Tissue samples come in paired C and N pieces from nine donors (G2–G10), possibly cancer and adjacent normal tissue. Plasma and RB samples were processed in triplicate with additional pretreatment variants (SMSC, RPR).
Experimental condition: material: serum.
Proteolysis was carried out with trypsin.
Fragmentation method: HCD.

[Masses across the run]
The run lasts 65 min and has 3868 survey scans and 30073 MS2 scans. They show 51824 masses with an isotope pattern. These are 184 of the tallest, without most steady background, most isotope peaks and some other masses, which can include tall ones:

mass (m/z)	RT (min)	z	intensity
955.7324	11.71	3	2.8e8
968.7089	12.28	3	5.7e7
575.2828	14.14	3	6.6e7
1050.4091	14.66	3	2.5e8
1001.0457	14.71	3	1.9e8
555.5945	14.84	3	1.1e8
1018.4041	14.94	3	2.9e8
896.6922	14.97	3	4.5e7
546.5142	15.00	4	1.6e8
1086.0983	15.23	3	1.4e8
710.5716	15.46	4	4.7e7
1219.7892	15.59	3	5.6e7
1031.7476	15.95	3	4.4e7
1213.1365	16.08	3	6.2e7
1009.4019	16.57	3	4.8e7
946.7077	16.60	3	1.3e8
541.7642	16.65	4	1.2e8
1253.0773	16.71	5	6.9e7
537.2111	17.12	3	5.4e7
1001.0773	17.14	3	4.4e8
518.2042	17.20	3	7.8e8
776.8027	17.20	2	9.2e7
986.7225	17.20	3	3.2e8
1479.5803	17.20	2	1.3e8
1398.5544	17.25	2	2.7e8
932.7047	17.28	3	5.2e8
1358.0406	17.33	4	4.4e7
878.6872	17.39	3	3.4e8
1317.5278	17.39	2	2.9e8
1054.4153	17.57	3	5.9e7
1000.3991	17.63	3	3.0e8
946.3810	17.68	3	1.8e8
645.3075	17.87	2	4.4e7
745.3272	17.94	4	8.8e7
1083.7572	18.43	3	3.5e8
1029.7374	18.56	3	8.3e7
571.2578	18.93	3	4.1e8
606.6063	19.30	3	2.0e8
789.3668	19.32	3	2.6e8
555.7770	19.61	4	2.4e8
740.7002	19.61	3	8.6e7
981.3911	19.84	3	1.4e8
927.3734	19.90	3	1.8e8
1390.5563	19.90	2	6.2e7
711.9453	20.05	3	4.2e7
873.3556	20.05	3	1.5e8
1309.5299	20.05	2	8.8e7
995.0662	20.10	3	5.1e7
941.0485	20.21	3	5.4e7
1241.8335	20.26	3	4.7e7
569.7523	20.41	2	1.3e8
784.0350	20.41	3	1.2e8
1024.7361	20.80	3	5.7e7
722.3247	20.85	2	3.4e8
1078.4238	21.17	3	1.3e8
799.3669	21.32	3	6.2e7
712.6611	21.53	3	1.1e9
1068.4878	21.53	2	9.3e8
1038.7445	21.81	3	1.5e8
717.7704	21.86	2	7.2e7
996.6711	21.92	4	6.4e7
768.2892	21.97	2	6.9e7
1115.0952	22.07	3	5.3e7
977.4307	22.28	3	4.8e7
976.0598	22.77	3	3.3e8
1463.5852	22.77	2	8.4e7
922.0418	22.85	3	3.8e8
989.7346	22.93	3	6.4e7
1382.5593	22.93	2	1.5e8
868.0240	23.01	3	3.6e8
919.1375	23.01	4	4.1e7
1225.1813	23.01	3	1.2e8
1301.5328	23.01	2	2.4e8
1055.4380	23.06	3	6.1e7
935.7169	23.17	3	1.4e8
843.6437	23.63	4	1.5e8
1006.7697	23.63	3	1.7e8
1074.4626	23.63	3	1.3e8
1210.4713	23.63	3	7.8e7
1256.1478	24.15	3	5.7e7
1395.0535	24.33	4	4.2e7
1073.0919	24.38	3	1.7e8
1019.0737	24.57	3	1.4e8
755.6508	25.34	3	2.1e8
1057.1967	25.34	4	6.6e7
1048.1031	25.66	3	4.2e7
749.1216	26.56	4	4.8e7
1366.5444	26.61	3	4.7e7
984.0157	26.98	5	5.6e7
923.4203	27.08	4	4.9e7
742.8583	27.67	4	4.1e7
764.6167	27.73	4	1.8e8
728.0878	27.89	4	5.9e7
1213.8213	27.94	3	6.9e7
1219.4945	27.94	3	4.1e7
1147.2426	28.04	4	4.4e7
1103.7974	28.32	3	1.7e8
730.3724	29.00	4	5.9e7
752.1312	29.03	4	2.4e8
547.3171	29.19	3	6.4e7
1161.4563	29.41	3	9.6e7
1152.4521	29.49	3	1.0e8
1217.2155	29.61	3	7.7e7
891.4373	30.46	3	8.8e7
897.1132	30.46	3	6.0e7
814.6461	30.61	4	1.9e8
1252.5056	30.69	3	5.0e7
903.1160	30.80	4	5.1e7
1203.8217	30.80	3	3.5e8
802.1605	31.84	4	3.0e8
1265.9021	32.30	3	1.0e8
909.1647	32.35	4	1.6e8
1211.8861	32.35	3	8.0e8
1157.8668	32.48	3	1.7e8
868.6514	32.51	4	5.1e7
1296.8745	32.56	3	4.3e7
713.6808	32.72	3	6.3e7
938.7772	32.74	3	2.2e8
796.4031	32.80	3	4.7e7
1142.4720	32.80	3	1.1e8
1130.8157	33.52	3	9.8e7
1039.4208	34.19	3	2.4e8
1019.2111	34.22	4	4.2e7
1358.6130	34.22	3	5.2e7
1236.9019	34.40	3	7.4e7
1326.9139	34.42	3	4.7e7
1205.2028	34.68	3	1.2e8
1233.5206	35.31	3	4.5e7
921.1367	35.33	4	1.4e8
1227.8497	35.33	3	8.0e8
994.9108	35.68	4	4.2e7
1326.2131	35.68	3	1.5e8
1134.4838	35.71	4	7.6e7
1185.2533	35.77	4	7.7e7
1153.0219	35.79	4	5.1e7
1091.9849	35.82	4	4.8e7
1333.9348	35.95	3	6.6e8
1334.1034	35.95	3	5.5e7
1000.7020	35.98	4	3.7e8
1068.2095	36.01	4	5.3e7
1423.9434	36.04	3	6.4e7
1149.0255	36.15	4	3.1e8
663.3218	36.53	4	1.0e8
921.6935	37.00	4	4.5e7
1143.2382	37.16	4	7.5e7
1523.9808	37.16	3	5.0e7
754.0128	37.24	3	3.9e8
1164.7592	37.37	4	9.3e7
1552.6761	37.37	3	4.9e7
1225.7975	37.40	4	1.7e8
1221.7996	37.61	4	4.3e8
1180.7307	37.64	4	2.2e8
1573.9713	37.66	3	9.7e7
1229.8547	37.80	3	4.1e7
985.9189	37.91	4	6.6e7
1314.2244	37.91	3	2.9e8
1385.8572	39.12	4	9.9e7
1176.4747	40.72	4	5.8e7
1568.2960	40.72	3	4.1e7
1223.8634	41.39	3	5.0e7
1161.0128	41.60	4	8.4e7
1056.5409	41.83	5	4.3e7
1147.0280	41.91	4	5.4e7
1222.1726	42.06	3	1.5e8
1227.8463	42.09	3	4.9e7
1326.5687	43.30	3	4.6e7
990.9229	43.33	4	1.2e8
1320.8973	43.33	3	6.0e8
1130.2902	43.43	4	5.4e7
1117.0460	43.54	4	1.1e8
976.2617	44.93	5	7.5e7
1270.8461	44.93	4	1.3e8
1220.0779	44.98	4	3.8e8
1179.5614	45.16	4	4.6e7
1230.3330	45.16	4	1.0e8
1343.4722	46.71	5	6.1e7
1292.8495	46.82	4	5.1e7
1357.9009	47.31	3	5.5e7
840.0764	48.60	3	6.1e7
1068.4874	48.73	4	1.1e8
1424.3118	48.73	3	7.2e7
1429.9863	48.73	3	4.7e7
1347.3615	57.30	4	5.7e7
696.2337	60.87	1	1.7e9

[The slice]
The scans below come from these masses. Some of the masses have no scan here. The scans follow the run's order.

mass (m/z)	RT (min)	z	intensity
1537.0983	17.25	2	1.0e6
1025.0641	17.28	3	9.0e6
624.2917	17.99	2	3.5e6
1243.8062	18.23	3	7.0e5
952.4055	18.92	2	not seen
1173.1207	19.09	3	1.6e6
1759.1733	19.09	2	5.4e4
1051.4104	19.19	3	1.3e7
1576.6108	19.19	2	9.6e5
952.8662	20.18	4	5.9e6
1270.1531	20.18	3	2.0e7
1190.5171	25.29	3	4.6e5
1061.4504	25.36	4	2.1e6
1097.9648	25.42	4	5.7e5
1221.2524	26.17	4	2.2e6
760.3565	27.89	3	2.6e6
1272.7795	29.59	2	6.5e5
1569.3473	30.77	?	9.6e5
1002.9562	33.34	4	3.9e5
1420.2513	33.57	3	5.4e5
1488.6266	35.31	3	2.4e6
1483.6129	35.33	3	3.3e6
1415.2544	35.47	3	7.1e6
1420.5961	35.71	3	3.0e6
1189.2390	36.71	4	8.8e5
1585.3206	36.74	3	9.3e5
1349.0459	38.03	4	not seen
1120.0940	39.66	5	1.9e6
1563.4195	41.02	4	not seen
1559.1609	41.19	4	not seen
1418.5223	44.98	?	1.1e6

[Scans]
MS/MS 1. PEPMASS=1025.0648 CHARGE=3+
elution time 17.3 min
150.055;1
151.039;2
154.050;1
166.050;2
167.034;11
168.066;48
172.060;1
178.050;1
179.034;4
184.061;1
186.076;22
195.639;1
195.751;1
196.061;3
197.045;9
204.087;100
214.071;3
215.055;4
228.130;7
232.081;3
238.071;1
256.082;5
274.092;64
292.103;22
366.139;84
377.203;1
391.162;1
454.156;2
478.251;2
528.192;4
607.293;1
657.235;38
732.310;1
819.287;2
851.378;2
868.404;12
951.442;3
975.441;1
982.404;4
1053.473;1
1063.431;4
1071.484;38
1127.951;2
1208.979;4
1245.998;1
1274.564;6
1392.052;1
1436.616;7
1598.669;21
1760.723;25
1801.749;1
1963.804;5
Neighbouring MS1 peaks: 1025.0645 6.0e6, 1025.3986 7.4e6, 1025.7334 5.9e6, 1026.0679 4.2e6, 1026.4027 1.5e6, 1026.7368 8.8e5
What it could be:
- FN[+2204.7724]ETTEK (prob. 90%)
Assigned peaks:
168.066	HexNAc-2H2O oxonium
186.076	HexNAc-H2O oxonium
204.087	HexNAc oxonium
274.092	NeuAc-H2O oxonium
292.103	NeuAc oxonium
366.139	HexHexNAc oxonium
377.203	y3
391.162	b3
478.251	y4
528.192	Hex2HexNAc oxonium
607.293	y5
657.235	HexHexNAcNeuAc oxonium
868.404	Y0
1071.484	Y1
1274.564	Y2
1436.616	Y3
1598.669	Y4
1760.723	Y5

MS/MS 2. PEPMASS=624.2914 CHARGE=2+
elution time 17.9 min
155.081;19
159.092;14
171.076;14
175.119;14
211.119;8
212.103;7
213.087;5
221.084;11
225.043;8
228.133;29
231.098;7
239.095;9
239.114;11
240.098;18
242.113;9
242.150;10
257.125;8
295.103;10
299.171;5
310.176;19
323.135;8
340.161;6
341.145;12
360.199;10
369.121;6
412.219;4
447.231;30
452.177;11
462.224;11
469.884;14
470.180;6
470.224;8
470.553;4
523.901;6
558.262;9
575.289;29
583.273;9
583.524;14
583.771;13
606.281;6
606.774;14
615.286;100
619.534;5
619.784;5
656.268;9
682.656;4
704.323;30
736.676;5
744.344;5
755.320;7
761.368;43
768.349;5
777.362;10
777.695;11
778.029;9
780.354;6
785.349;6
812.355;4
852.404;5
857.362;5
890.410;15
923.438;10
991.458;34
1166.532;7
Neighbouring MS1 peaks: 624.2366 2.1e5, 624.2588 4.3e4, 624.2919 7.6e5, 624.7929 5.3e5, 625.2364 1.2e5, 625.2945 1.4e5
What it could be:
- QQTEWQSGQR (prob. 99%)
Assigned peaks:
159.092	W immonium
175.119	y1
213.087	int. TE-H2O
231.098	int. TE
239.114	b2-H2O
240.098	b2-NH3
257.125	b2
340.161	b3-H2O
341.145	b3-NH3
360.199	y3
447.231	y4
558.262	y5-NH3
575.289	y5
615.286	precursor-H2O++
656.268	b5-NH3
744.344	y6-NH3
761.368	y6
890.410	y7
991.458	y8

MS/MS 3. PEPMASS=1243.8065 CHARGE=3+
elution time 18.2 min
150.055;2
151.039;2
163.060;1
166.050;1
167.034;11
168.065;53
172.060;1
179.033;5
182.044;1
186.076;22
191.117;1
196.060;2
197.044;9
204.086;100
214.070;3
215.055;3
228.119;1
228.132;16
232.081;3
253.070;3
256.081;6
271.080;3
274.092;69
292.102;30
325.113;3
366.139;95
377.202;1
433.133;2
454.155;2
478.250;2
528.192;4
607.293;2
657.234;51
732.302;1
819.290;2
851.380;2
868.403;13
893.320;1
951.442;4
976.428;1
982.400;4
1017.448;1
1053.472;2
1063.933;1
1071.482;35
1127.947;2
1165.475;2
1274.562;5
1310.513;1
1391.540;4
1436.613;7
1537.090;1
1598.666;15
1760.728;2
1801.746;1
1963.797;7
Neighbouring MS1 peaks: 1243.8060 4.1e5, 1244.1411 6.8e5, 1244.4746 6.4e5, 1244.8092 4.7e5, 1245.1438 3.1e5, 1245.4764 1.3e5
What it could be:
- FN[+2861.0001]ETTEK (prob. 90%)
Assigned peaks:
168.065	HexNAc-2H2O oxonium
186.076	HexNAc-H2O oxonium
204.086	HexNAc oxonium
274.092	NeuAc-H2O oxonium
292.102	NeuAc oxonium
366.139	HexHexNAc oxonium
377.202	y3
478.250	y4
528.192	Hex2HexNAc oxonium
607.293	y5
657.234	HexHexNAcNeuAc oxonium
868.403	Y0
1071.482	Y1
1274.562	Y2
1436.613	Y3
1598.666	Y4
1760.728	Y5

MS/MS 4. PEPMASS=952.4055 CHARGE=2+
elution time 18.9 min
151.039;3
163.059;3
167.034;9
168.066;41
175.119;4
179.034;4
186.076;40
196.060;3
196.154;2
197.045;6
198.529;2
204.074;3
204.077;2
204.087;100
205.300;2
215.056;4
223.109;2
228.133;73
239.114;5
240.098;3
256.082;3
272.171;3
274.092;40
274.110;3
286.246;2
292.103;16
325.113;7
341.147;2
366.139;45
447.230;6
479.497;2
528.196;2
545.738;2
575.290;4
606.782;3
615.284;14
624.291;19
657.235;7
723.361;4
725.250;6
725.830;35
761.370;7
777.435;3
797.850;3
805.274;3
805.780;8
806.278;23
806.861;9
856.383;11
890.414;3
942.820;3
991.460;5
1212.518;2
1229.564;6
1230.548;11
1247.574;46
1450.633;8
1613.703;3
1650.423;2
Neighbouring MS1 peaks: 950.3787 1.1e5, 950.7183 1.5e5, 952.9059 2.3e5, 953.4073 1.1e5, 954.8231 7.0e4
What it could be:
- QQTEWQSGQR with O-linked sugar of composition HexNAc1Hex1NeuAc1 (+656.228 Da) (unlocalised) (prob. 90%)
Assigned peaks:
168.066	HexNAc-2H2O oxonium
175.119	y1
186.076	HexNAc-H2O oxonium
204.087	HexNAc oxonium
239.114	b2-H2O
240.098	b2-NH3
274.092	NeuAc-H2O oxonium
292.103	NeuAc oxonium
341.147	b3-NH3
366.139	HexHexNAc oxonium
447.230	y4
575.290	y5
624.291	Y0++
657.235	HexHexNAcNeuAc oxonium
725.830	Y1++
761.370	y6
890.414	y7
991.460	y8
1247.574	Y0

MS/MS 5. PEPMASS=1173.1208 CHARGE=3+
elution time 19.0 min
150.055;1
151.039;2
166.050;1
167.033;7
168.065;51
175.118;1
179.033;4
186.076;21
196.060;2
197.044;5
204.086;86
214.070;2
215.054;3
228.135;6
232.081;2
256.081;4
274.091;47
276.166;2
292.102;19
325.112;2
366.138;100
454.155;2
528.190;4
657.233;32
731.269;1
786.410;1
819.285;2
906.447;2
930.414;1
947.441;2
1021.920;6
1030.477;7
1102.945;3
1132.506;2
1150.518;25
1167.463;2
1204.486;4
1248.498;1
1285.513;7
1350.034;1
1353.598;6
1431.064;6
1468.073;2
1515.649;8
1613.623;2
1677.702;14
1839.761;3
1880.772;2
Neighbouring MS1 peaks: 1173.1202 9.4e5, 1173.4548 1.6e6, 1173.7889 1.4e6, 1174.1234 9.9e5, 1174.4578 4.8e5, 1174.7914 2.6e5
What it could be:
- EDALN[+2569.9046]ETR (prob. 90%)
Assigned peaks:
168.065	HexNAc-2H2O oxonium
175.118	y1
186.076	HexNAc-H2O oxonium
204.086	HexNAc oxonium
228.135	int. LN
274.091	NeuAc-H2O oxonium
276.166	y2
292.102	NeuAc oxonium
366.138	HexHexNAc oxonium
528.190	Hex2HexNAc oxonium
657.233	HexHexNAcNeuAc oxonium
947.441	Y0
1150.518	Y1
1353.598	Y2
1515.649	Y3
1677.702	Y4
1839.761	Y5

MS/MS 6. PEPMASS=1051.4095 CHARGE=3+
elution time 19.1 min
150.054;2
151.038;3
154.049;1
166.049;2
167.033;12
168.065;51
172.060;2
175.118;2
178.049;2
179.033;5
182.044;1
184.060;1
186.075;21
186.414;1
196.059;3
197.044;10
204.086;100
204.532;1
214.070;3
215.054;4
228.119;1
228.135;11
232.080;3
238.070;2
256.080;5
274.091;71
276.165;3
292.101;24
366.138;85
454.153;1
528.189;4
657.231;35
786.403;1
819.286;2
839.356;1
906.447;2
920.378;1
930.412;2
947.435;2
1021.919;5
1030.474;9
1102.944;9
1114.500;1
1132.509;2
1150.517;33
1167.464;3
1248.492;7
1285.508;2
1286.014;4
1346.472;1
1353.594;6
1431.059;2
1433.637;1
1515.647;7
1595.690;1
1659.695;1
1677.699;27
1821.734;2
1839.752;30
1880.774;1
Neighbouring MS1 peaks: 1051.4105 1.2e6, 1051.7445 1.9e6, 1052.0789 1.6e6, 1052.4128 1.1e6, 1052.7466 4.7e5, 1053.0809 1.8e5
What it could be:
- EDALN[+2204.7724]ETR (prob. 90%)
Assigned peaks:
168.065	HexNAc-2H2O oxonium
175.118	y1
186.075	HexNAc-H2O oxonium
204.086	HexNAc oxonium
228.135	int. LN
274.091	NeuAc-H2O oxonium
276.165	y2
292.101	NeuAc oxonium
366.138	HexHexNAc oxonium
528.189	Hex2HexNAc oxonium
657.231	HexHexNAcNeuAc oxonium
839.356	Y4++
920.378	Y5++
947.435	Y0
1150.517	Y1
1353.594	Y2
1515.647	Y3
1677.699	Y4
1839.752	Y5

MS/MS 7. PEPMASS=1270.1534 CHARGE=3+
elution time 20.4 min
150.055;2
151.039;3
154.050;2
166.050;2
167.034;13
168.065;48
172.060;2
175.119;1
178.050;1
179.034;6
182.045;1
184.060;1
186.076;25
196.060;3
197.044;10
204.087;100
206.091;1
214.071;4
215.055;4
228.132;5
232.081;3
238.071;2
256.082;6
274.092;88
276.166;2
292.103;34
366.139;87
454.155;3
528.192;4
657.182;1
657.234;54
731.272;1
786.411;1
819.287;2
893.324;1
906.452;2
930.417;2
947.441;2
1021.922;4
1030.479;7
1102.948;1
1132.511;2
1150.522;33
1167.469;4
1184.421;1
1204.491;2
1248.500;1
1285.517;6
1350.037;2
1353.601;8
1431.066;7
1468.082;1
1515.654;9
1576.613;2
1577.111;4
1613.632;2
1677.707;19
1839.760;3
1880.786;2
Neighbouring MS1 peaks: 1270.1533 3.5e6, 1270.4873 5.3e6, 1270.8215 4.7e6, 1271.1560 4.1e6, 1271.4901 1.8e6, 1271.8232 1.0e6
What it could be:
- EDALN[+2861.0001]ETR (prob. 90%)
Assigned peaks:
168.065	HexNAc-2H2O oxonium
175.119	y1
186.076	HexNAc-H2O oxonium
204.087	HexNAc oxonium
228.132	int. LN
274.092	NeuAc-H2O oxonium
276.166	y2
292.103	NeuAc oxonium
366.139	HexHexNAc oxonium
528.192	Hex2HexNAc oxonium
657.234	HexHexNAcNeuAc oxonium
947.441	Y0
1150.522	Y1
1353.601	Y2
1515.654	Y3
1677.707	Y4
1839.760	Y5

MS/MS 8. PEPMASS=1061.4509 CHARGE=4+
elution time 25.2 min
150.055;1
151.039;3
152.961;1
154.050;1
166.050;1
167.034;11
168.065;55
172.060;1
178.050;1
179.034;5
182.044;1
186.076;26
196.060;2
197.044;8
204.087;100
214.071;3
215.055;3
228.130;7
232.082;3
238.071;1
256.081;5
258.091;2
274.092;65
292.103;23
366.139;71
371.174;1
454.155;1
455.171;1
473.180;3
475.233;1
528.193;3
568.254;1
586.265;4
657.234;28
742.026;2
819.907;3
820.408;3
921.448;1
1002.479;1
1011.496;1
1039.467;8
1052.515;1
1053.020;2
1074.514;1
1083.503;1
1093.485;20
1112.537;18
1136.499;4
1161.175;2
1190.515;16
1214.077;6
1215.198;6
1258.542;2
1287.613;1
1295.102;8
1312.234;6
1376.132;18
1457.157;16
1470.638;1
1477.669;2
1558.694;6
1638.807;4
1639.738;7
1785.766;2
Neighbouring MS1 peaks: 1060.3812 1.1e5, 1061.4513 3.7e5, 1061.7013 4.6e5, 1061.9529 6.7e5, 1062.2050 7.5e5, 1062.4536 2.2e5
What it could be: no confident match

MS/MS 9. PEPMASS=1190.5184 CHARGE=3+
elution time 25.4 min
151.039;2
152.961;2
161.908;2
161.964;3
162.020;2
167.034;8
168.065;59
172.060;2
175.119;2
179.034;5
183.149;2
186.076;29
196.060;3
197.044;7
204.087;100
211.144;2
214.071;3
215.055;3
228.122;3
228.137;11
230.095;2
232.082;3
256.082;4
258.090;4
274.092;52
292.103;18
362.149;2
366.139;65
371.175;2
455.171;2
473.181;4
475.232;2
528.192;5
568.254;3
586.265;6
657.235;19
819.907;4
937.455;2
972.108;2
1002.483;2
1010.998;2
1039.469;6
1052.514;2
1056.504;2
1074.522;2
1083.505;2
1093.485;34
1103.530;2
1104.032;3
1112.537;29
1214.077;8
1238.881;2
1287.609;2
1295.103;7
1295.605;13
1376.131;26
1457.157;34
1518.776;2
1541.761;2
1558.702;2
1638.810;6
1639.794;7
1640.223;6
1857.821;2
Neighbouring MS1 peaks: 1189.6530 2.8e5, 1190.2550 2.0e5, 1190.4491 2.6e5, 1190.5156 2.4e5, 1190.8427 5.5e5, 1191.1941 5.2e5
What it could be:
- IPC[+57.0215]SQPPQIEHGTIN[+1548.5448]SSR (prob. 90%)
Assigned peaks:
168.065	HexNAc-2H2O oxonium
175.119	y1
183.149	a2
186.076	HexNAc-H2O oxonium
204.087	HexNAc oxonium
211.144	b2
230.095	int. PC[+57.0215]-CO
258.090	int. PC[+57.0215]
274.092	NeuAc-H2O oxonium
292.103	NeuAc oxonium
366.139	HexHexNAc oxonium
371.175	b3
473.181	int. PC[+57.0215]SQ
528.192	Hex2HexNAc oxonium
568.254	b5-H2O
586.265	b5
657.235	HexHexNAcNeuAc oxonium
1010.998	Y0++
1112.537	Y1++
1214.077	Y2++
1287.609	b11
1295.103	Y3++
1295.605	Y3++ 13C
1376.131	Y4++
1457.157	Y5++

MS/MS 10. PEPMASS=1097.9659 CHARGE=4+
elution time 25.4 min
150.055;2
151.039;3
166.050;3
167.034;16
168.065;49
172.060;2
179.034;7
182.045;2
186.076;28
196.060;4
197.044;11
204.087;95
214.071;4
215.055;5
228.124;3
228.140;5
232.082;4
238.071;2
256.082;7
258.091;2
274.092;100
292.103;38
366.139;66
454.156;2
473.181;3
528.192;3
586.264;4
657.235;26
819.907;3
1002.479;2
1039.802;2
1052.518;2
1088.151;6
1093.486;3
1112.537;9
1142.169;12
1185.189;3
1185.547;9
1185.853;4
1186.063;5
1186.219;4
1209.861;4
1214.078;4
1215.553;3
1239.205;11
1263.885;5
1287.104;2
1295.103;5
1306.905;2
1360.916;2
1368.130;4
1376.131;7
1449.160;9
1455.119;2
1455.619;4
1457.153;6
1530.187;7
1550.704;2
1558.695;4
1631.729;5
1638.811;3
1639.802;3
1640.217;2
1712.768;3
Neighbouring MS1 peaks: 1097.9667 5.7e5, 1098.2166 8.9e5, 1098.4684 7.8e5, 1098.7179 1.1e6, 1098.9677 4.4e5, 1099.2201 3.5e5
What it could be: no reliable match

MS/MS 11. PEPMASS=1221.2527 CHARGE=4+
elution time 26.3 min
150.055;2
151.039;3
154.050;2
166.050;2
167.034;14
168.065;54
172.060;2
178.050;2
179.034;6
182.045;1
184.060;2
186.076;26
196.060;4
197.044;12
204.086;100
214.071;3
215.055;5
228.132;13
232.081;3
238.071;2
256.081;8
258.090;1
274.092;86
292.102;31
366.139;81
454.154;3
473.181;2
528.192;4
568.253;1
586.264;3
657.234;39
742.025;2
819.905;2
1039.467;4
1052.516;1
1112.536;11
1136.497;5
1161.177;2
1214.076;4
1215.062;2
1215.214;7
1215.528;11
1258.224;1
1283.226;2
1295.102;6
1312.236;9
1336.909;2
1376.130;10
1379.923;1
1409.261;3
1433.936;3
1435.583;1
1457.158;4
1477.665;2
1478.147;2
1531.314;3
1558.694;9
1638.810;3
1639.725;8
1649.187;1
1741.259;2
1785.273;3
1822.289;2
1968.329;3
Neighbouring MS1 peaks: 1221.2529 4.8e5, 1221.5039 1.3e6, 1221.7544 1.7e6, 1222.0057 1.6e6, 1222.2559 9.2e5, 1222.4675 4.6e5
What it could be: no confident match

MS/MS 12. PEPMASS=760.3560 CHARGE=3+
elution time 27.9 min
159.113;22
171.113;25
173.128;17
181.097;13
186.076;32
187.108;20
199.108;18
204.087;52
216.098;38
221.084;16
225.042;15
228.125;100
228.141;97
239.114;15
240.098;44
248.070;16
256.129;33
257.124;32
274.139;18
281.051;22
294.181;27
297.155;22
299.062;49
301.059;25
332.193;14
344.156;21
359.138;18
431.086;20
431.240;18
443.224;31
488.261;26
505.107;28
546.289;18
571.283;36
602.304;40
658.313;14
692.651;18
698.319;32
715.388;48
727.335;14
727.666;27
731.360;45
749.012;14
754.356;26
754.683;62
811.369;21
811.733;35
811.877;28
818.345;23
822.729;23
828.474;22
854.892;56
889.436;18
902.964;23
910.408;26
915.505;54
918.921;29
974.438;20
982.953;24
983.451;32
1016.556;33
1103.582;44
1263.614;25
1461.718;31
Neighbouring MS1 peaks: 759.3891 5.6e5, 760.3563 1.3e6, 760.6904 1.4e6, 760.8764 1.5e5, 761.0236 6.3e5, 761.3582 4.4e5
What it could be:
- VSQQQSC[+57.0215]PTC[+57.0215]STSLLNGHFK (prob. 99%)
Assigned peaks:
159.113	a2
171.113	int. PT-CO
181.097	int. PT-H2O
187.108	b2
199.108	int. PT
216.098	int. SQ
248.070	int. SC[+57.0215]
257.124	int. QQ
294.181	y2
297.155	b3-H2O
344.156	int. SQQ
359.138	int. C[+57.0215]PT
431.240	y3
443.224	b4
488.261	y4
571.283	b5
602.304	y5
658.313	b6
698.319	y18+++
715.388	y6
727.335	y19+++
727.666	y19+++ 13C
731.360	y13++
754.356	precursor-H2O+++
754.683	precursor-NH3+++
811.369	y14++
811.877	y14++ 13C
818.345	b7
828.474	y7
854.892	y15++
910.408	y16-NH3++
915.505	y8
918.921	y16++
974.438	y17-NH3++
982.953	y17++
983.451	y17++ 13C
1016.556	y9
1103.582	y10
1263.614	y11
1461.718	y13

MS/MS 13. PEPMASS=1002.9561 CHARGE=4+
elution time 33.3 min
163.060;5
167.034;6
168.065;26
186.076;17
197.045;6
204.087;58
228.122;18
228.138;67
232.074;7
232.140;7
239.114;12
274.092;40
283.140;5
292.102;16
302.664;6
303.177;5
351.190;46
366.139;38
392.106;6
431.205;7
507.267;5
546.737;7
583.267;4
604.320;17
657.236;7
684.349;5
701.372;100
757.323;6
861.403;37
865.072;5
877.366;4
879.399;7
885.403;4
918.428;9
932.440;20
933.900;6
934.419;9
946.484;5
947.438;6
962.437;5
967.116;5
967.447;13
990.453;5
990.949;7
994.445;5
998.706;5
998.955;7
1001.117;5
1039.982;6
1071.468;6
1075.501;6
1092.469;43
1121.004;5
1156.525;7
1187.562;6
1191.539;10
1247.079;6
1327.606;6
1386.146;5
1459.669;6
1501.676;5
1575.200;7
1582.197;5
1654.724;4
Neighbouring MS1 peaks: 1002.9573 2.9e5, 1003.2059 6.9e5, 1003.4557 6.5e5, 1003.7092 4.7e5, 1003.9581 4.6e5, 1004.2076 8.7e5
What it could be: no peptide assigned

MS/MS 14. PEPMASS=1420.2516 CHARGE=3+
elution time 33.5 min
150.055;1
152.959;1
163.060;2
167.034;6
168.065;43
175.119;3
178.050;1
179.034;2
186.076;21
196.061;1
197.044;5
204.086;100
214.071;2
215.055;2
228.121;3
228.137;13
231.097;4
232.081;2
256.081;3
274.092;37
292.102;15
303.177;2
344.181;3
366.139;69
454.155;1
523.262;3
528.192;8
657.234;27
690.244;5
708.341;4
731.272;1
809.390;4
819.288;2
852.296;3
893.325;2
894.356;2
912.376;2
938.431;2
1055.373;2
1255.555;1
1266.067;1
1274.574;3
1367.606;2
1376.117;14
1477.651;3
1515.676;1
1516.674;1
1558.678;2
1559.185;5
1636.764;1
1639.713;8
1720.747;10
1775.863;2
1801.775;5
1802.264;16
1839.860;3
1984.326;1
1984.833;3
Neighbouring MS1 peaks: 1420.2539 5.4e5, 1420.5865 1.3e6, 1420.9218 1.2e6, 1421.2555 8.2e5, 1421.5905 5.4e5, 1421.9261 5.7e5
What it could be:
- TELFSSSC[+57.0215]PGGIM[+15.9949]LN[+1710.5977]ETGQGYQR (prob. 90%)
Assigned peaks:
168.065	HexNAc-2H2O oxonium
175.119	y1
186.076	HexNAc-H2O oxonium
204.086	HexNAc oxonium
231.097	b2
274.092	NeuAc-H2O oxonium
292.102	NeuAc oxonium
303.177	y2
344.181	b3
366.139	HexHexNAc oxonium
523.262	y4
528.192	Hex2HexNAc oxonium
657.234	HexHexNAcNeuAc oxonium
708.341	y6
809.390	y7
912.376	b8
938.431	y8
1274.574	Y0++
1376.117	Y1++
1477.651	Y2++
1558.678	Y3++
1559.185	Y3++ 13C
1636.764	y15
1639.713	Y4++
1720.747	Y5++

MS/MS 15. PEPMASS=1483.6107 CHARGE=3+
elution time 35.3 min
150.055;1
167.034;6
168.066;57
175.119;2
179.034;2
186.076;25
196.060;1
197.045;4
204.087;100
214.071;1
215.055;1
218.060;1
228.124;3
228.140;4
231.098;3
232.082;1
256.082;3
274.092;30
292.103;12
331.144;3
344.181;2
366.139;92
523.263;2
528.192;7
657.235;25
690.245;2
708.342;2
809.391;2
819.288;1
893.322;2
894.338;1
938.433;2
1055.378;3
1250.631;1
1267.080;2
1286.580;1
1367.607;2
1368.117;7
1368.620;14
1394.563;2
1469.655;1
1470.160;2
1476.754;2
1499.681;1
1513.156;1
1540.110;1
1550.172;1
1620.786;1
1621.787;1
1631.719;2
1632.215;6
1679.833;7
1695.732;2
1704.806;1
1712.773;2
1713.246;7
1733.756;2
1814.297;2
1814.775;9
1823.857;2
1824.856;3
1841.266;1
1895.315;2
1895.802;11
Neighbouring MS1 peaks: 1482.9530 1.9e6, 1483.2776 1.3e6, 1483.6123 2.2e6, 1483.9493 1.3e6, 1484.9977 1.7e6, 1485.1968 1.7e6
What it could be:
- TELFSSSC[+57.0215]PGGIMLNETGQGYQR plus an N-glycan near 1915 Da; its composition is open, taking the precursor as the M+2 isotope peak (prob. 90%)
Assigned peaks:
168.066	HexNAc-2H2O oxonium
175.119	y1
186.076	HexNAc-H2O oxonium
204.087	HexNAc oxonium
231.098	b2
344.181	b3
366.139	HexHexNAc oxonium
523.263	y4
528.192	Hex2HexNAc oxonium
708.342	y6
809.391	y7
938.433	y8
1367.607	b13
1368.117	Y1++
1368.620	Y1++ 13C
1469.655	Y2++
1470.160	Y2++ 13C
1620.786	y15
1621.787	y15 13C
1631.719	Y4++
1632.215	Y4++ 13C

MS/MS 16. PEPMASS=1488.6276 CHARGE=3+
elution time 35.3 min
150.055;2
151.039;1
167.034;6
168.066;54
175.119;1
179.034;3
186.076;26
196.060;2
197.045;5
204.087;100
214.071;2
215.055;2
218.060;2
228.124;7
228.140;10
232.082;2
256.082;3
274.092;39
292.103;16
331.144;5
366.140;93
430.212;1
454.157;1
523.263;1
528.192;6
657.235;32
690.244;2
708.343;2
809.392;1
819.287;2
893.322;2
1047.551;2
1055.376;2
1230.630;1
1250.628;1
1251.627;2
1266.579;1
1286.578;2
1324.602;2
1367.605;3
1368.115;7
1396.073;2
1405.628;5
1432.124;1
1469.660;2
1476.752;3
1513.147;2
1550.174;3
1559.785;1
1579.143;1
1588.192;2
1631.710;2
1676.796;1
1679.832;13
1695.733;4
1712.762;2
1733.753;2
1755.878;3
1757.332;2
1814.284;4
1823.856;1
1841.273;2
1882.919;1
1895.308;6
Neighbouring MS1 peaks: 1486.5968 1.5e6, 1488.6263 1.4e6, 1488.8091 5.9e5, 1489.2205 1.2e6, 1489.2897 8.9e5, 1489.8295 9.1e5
What it could be:
- TELFSSSC[+57.0215]PGGIMLNETGQGYQR with an N-glycan of about 1931 Da, composition not settled, taking the precursor as the M+1 isotope peak (prob. 90%)
Assigned peaks:
168.066	HexNAc-2H2O oxonium
175.119	y1
186.076	HexNAc-H2O oxonium
204.087	HexNAc oxonium
366.140	HexHexNAc oxonium
523.263	y4
528.192	Hex2HexNAc oxonium
708.343	y6
809.392	y7
1266.579	Y0++
1367.605	b13
1368.115	Y1++
1469.660	Y2++
1631.710	Y4++

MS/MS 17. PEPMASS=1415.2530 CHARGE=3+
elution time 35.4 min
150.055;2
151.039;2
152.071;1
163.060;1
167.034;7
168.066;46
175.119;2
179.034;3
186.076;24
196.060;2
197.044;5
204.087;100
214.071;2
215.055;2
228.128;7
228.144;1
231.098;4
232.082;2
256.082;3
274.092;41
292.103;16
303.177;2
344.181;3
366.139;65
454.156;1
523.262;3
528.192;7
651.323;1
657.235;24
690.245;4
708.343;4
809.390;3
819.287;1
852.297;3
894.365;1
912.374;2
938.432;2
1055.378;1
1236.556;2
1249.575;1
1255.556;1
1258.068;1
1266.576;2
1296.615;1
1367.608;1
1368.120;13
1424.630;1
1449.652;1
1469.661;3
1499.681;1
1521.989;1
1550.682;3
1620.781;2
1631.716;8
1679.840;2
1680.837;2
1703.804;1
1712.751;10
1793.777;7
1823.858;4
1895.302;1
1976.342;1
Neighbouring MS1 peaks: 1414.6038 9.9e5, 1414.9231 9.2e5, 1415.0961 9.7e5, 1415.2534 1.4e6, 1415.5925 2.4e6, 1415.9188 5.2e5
What it could be:
- TELFSSSC[+57.0215]PGGIMLN[+1710.5977]ETGQGYQR at M+1 (prob. 90%)
Assigned peaks:
168.066	HexNAc-2H2O oxonium
175.119	y1
186.076	HexNAc-H2O oxonium
204.087	HexNAc oxonium
231.098	b2
274.092	NeuAc-H2O oxonium
292.103	NeuAc oxonium
303.177	y2
344.181	b3
366.139	HexHexNAc oxonium
523.262	y4
528.192	Hex2HexNAc oxonium
651.323	y5
657.235	HexHexNAcNeuAc oxonium
708.343	y6
809.390	y7
894.365	b8-H2O
912.374	b8
938.432	y8
1236.556	b12
1266.576	Y0++
1367.608	b13
1368.120	Y1++
1469.661	Y2++
1550.682	Y3++
1620.781	y15
1631.716	Y4++
1712.751	Y5++

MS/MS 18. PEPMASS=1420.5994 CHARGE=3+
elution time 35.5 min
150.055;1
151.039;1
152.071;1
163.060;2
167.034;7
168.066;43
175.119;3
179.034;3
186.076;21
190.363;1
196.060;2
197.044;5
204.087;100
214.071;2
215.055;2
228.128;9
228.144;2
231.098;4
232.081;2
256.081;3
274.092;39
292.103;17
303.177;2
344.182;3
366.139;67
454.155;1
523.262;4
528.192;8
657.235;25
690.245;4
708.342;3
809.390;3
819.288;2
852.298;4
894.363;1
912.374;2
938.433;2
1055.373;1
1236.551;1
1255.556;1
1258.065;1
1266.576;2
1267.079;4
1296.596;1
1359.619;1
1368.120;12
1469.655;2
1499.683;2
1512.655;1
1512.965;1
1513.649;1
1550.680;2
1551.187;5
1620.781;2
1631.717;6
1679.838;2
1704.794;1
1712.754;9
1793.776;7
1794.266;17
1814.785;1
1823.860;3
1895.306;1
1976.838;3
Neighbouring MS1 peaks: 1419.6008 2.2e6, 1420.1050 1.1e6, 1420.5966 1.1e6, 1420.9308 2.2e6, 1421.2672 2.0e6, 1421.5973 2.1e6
What it could be:
- TELFSSSC[+57.0215]PGGIMLNETGQGYQR with an N-glycan of about 1728 Da, composition not settled (prob. 90%)
Assigned peaks:
168.066	HexNAc-2H2O oxonium
175.119	y1
186.076	HexNAc-H2O oxonium
204.087	HexNAc oxonium
231.098	b2
303.177	y2
344.182	b3
366.139	HexHexNAc oxonium
523.262	y4
528.192	Hex2HexNAc oxonium
708.342	y6
809.390	y7
894.363	b8-H2O
912.374	b8
938.433	y8
1236.551	b12
1266.576	Y0++
1267.079	Y0++ 13C
1296.596	y11
1368.120	Y1++
1469.655	Y2++
1550.680	Y3++
1551.187	Y3++ 13C
1620.781	y15
1631.717	Y4++

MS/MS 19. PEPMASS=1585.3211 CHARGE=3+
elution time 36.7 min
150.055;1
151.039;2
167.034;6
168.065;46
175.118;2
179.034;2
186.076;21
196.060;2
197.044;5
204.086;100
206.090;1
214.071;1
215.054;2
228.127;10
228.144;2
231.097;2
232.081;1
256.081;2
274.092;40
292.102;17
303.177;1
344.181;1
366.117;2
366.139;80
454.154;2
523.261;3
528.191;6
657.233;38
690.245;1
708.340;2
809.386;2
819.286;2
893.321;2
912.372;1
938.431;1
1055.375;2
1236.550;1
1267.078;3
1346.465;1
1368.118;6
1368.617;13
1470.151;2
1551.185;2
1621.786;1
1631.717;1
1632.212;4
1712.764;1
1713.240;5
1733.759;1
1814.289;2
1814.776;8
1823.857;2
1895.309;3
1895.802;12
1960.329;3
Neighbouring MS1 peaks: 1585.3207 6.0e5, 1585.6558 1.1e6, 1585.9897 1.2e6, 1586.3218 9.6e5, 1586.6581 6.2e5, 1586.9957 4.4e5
What it could be:
- TELFSSSC[+57.0215]PGGIMLNETGQGYQR carrying about 2222 Da of N-glycan of unsettled composition (prob. 90%)
Assigned peaks:
168.065	HexNAc-2H2O oxonium
175.118	y1
186.076	HexNAc-H2O oxonium
204.086	HexNAc oxonium
231.097	b2
274.092	NeuAc-H2O oxonium
292.102	NeuAc oxonium
303.177	y2
344.181	b3
366.139	HexHexNAc oxonium
523.261	y4
528.191	Hex2HexNAc oxonium
657.233	HexHexNAcNeuAc oxonium
708.340	y6
809.386	y7
912.372	b8
938.431	y8
1236.550	b12
1368.118	Y1++
1368.617	Y1++ 13C
1631.717	Y4++
1632.212	Y4++ 13C

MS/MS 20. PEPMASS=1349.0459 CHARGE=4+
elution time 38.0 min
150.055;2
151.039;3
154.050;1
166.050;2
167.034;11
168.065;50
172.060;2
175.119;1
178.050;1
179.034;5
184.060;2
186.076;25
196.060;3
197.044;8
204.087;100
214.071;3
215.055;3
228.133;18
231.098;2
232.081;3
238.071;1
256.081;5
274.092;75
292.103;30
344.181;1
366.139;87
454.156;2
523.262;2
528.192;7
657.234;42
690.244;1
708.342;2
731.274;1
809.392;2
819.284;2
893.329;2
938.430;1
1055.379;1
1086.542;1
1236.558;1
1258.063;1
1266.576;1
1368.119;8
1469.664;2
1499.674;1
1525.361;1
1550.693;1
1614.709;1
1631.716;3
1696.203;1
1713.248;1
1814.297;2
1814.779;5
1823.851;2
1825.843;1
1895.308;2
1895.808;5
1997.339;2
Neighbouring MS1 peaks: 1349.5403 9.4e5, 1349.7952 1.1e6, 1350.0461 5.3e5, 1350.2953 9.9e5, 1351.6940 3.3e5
What it could be:
- TELFSSSC[+57.0215]PGGIMLN[+2861.0001]ETGQGYQR (prob. 90%)
Assigned peaks:
168.065	HexNAc-2H2O oxonium
175.119	y1
186.076	HexNAc-H2O oxonium
204.087	HexNAc oxonium
228.133	int. LN
231.098	b2
274.092	NeuAc-H2O oxonium
292.103	NeuAc oxonium
344.181	b3
366.139	HexHexNAc oxonium
523.262	y4
528.192	Hex2HexNAc oxonium
657.234	HexHexNAcNeuAc oxonium
708.342	y6
809.392	y7
938.430	y8
1236.558	b12
1266.576	Y0++
1368.119	Y1++
1469.664	Y2++
1550.693	Y3++
1631.716	Y4++

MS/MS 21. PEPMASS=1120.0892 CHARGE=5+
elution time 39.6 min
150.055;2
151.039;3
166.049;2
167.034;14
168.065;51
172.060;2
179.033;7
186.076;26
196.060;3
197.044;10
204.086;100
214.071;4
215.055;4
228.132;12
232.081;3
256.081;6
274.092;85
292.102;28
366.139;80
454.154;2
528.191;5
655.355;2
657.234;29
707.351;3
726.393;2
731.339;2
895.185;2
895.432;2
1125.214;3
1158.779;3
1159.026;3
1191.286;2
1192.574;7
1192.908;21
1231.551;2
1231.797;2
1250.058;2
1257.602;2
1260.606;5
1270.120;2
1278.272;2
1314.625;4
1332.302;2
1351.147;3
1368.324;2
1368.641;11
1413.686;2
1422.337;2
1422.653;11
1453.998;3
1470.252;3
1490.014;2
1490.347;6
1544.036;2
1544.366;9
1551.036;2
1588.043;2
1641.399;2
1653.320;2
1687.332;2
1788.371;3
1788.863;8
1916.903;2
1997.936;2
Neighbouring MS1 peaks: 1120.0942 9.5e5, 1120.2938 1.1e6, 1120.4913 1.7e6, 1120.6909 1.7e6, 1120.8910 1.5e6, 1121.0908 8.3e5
What it could be: unidentified

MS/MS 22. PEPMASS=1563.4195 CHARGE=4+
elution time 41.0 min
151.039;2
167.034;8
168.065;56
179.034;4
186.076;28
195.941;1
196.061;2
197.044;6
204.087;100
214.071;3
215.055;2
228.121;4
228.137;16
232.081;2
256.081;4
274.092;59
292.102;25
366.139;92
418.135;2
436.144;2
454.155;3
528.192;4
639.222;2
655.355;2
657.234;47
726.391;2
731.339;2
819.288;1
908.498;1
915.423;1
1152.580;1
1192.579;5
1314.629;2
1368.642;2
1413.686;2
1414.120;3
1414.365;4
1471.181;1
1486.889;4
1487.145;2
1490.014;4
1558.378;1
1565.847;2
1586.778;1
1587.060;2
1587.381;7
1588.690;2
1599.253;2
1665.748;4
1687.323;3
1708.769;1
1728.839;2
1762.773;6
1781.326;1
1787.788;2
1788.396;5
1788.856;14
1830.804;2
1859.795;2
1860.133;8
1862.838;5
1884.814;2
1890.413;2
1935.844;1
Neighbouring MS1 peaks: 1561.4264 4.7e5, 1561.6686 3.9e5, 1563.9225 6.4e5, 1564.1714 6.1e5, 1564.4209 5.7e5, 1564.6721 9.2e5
What it could be: none found

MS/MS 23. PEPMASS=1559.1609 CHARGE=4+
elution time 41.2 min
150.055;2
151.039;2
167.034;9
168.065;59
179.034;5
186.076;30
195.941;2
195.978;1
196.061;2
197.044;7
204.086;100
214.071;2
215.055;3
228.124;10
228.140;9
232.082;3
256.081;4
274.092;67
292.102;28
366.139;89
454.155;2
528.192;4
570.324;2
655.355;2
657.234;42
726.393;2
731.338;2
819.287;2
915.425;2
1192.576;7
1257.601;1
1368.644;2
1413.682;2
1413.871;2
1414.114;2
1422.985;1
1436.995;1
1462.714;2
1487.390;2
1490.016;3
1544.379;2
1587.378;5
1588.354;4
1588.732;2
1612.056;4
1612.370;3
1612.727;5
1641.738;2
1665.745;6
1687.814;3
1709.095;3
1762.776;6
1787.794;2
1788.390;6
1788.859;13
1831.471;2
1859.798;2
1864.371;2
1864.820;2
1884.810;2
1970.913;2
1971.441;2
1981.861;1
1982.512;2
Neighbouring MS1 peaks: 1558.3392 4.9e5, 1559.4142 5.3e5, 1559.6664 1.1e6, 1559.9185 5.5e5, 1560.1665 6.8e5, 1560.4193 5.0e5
What it could be:
- FSLLGHASISC[+57.0215]TVEN[+2861.0001]ETIGVWRPSPPTC[+57.0215]EK (prob. 90%)
Assigned peaks:
168.065	HexNAc-2H2O oxonium
186.076	HexNAc-H2O oxonium
204.086	HexNAc oxonium
274.092	NeuAc-H2O oxonium
292.102	NeuAc oxonium
366.139	HexHexNAc oxonium
528.192	Hex2HexNAc oxonium
655.355	b6
657.234	HexHexNAcNeuAc oxonium
726.393	b7
731.338	y6
915.425	y8
1192.576	Y1+++
1257.601	y10
1413.682	y12
1970.913	Y3++

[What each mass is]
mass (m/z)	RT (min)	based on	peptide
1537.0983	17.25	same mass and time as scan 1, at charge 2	FN[+2204.7724]ETTEK
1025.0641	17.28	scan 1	FN[+2204.7724]ETTEK
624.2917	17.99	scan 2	QQTEWQSGQR
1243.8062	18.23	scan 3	FN[+2861.0001]ETTEK
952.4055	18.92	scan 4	QQTEWQSGQR + O-linked sugar of composition HexNAc1Hex1NeuAc1 (+656.228 Da) (site open)
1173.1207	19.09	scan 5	EDALN[+2569.9046]ETR
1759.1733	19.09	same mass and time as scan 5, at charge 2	EDALN[+2569.9046]ETR
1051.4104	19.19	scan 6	EDALN[+2204.7724]ETR
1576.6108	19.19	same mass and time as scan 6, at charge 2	EDALN[+2204.7724]ETR
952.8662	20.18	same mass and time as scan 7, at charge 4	EDALN[+2861.0001]ETR
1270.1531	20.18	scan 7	EDALN[+2861.0001]ETR
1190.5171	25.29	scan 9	IPC[+57.0215]SQPPQIEHGTIN[+1548.5448]SSR
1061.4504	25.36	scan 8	no label
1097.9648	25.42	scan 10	no label
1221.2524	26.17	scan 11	no label
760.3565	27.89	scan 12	VSQQQSC[+57.0215]PTC[+57.0215]STSLLNGHFK
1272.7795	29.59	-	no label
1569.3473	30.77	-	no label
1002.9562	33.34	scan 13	no label
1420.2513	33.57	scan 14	TELFSSSC[+57.0215]PGGIM[+15.9949]LN[+1710.5977]ETGQGYQR
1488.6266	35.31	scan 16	TELFSSSC[+57.0215]PGGIMLNETGQGYQR with an N-glycan of about 1931 Da, composition not settled, taking the precursor as the M+1 isotope peak
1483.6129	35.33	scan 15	TELFSSSC[+57.0215]PGGIMLNETGQGYQR with an N-glycan of about 1915 Da, composition not settled, taking the precursor as the M+2 isotope peak
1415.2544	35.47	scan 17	TELFSSSC[+57.0215]PGGIMLN[+1710.5977]ETGQGYQR at M+1
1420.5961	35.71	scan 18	TELFSSSC[+57.0215]PGGIMLNETGQGYQR with an N-glycan of about 1728 Da, composition not settled
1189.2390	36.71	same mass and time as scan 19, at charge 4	TELFSSSC[+57.0215]PGGIMLNETGQGYQR carrying about 2222 Da of N-glycan of unsettled composition
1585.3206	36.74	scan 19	TELFSSSC[+57.0215]PGGIMLNETGQGYQR plus an N-glycan near 2222 Da; its composition is open
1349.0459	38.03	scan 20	TELFSSSC[+57.0215]PGGIMLN[+2861.0001]ETGQGYQR
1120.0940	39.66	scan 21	no label
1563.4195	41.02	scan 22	no label
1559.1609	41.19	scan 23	FSLLGHASISC[+57.0215]TVEN[+2861.0001]ETIGVWRPSPPTC[+57.0215]EK
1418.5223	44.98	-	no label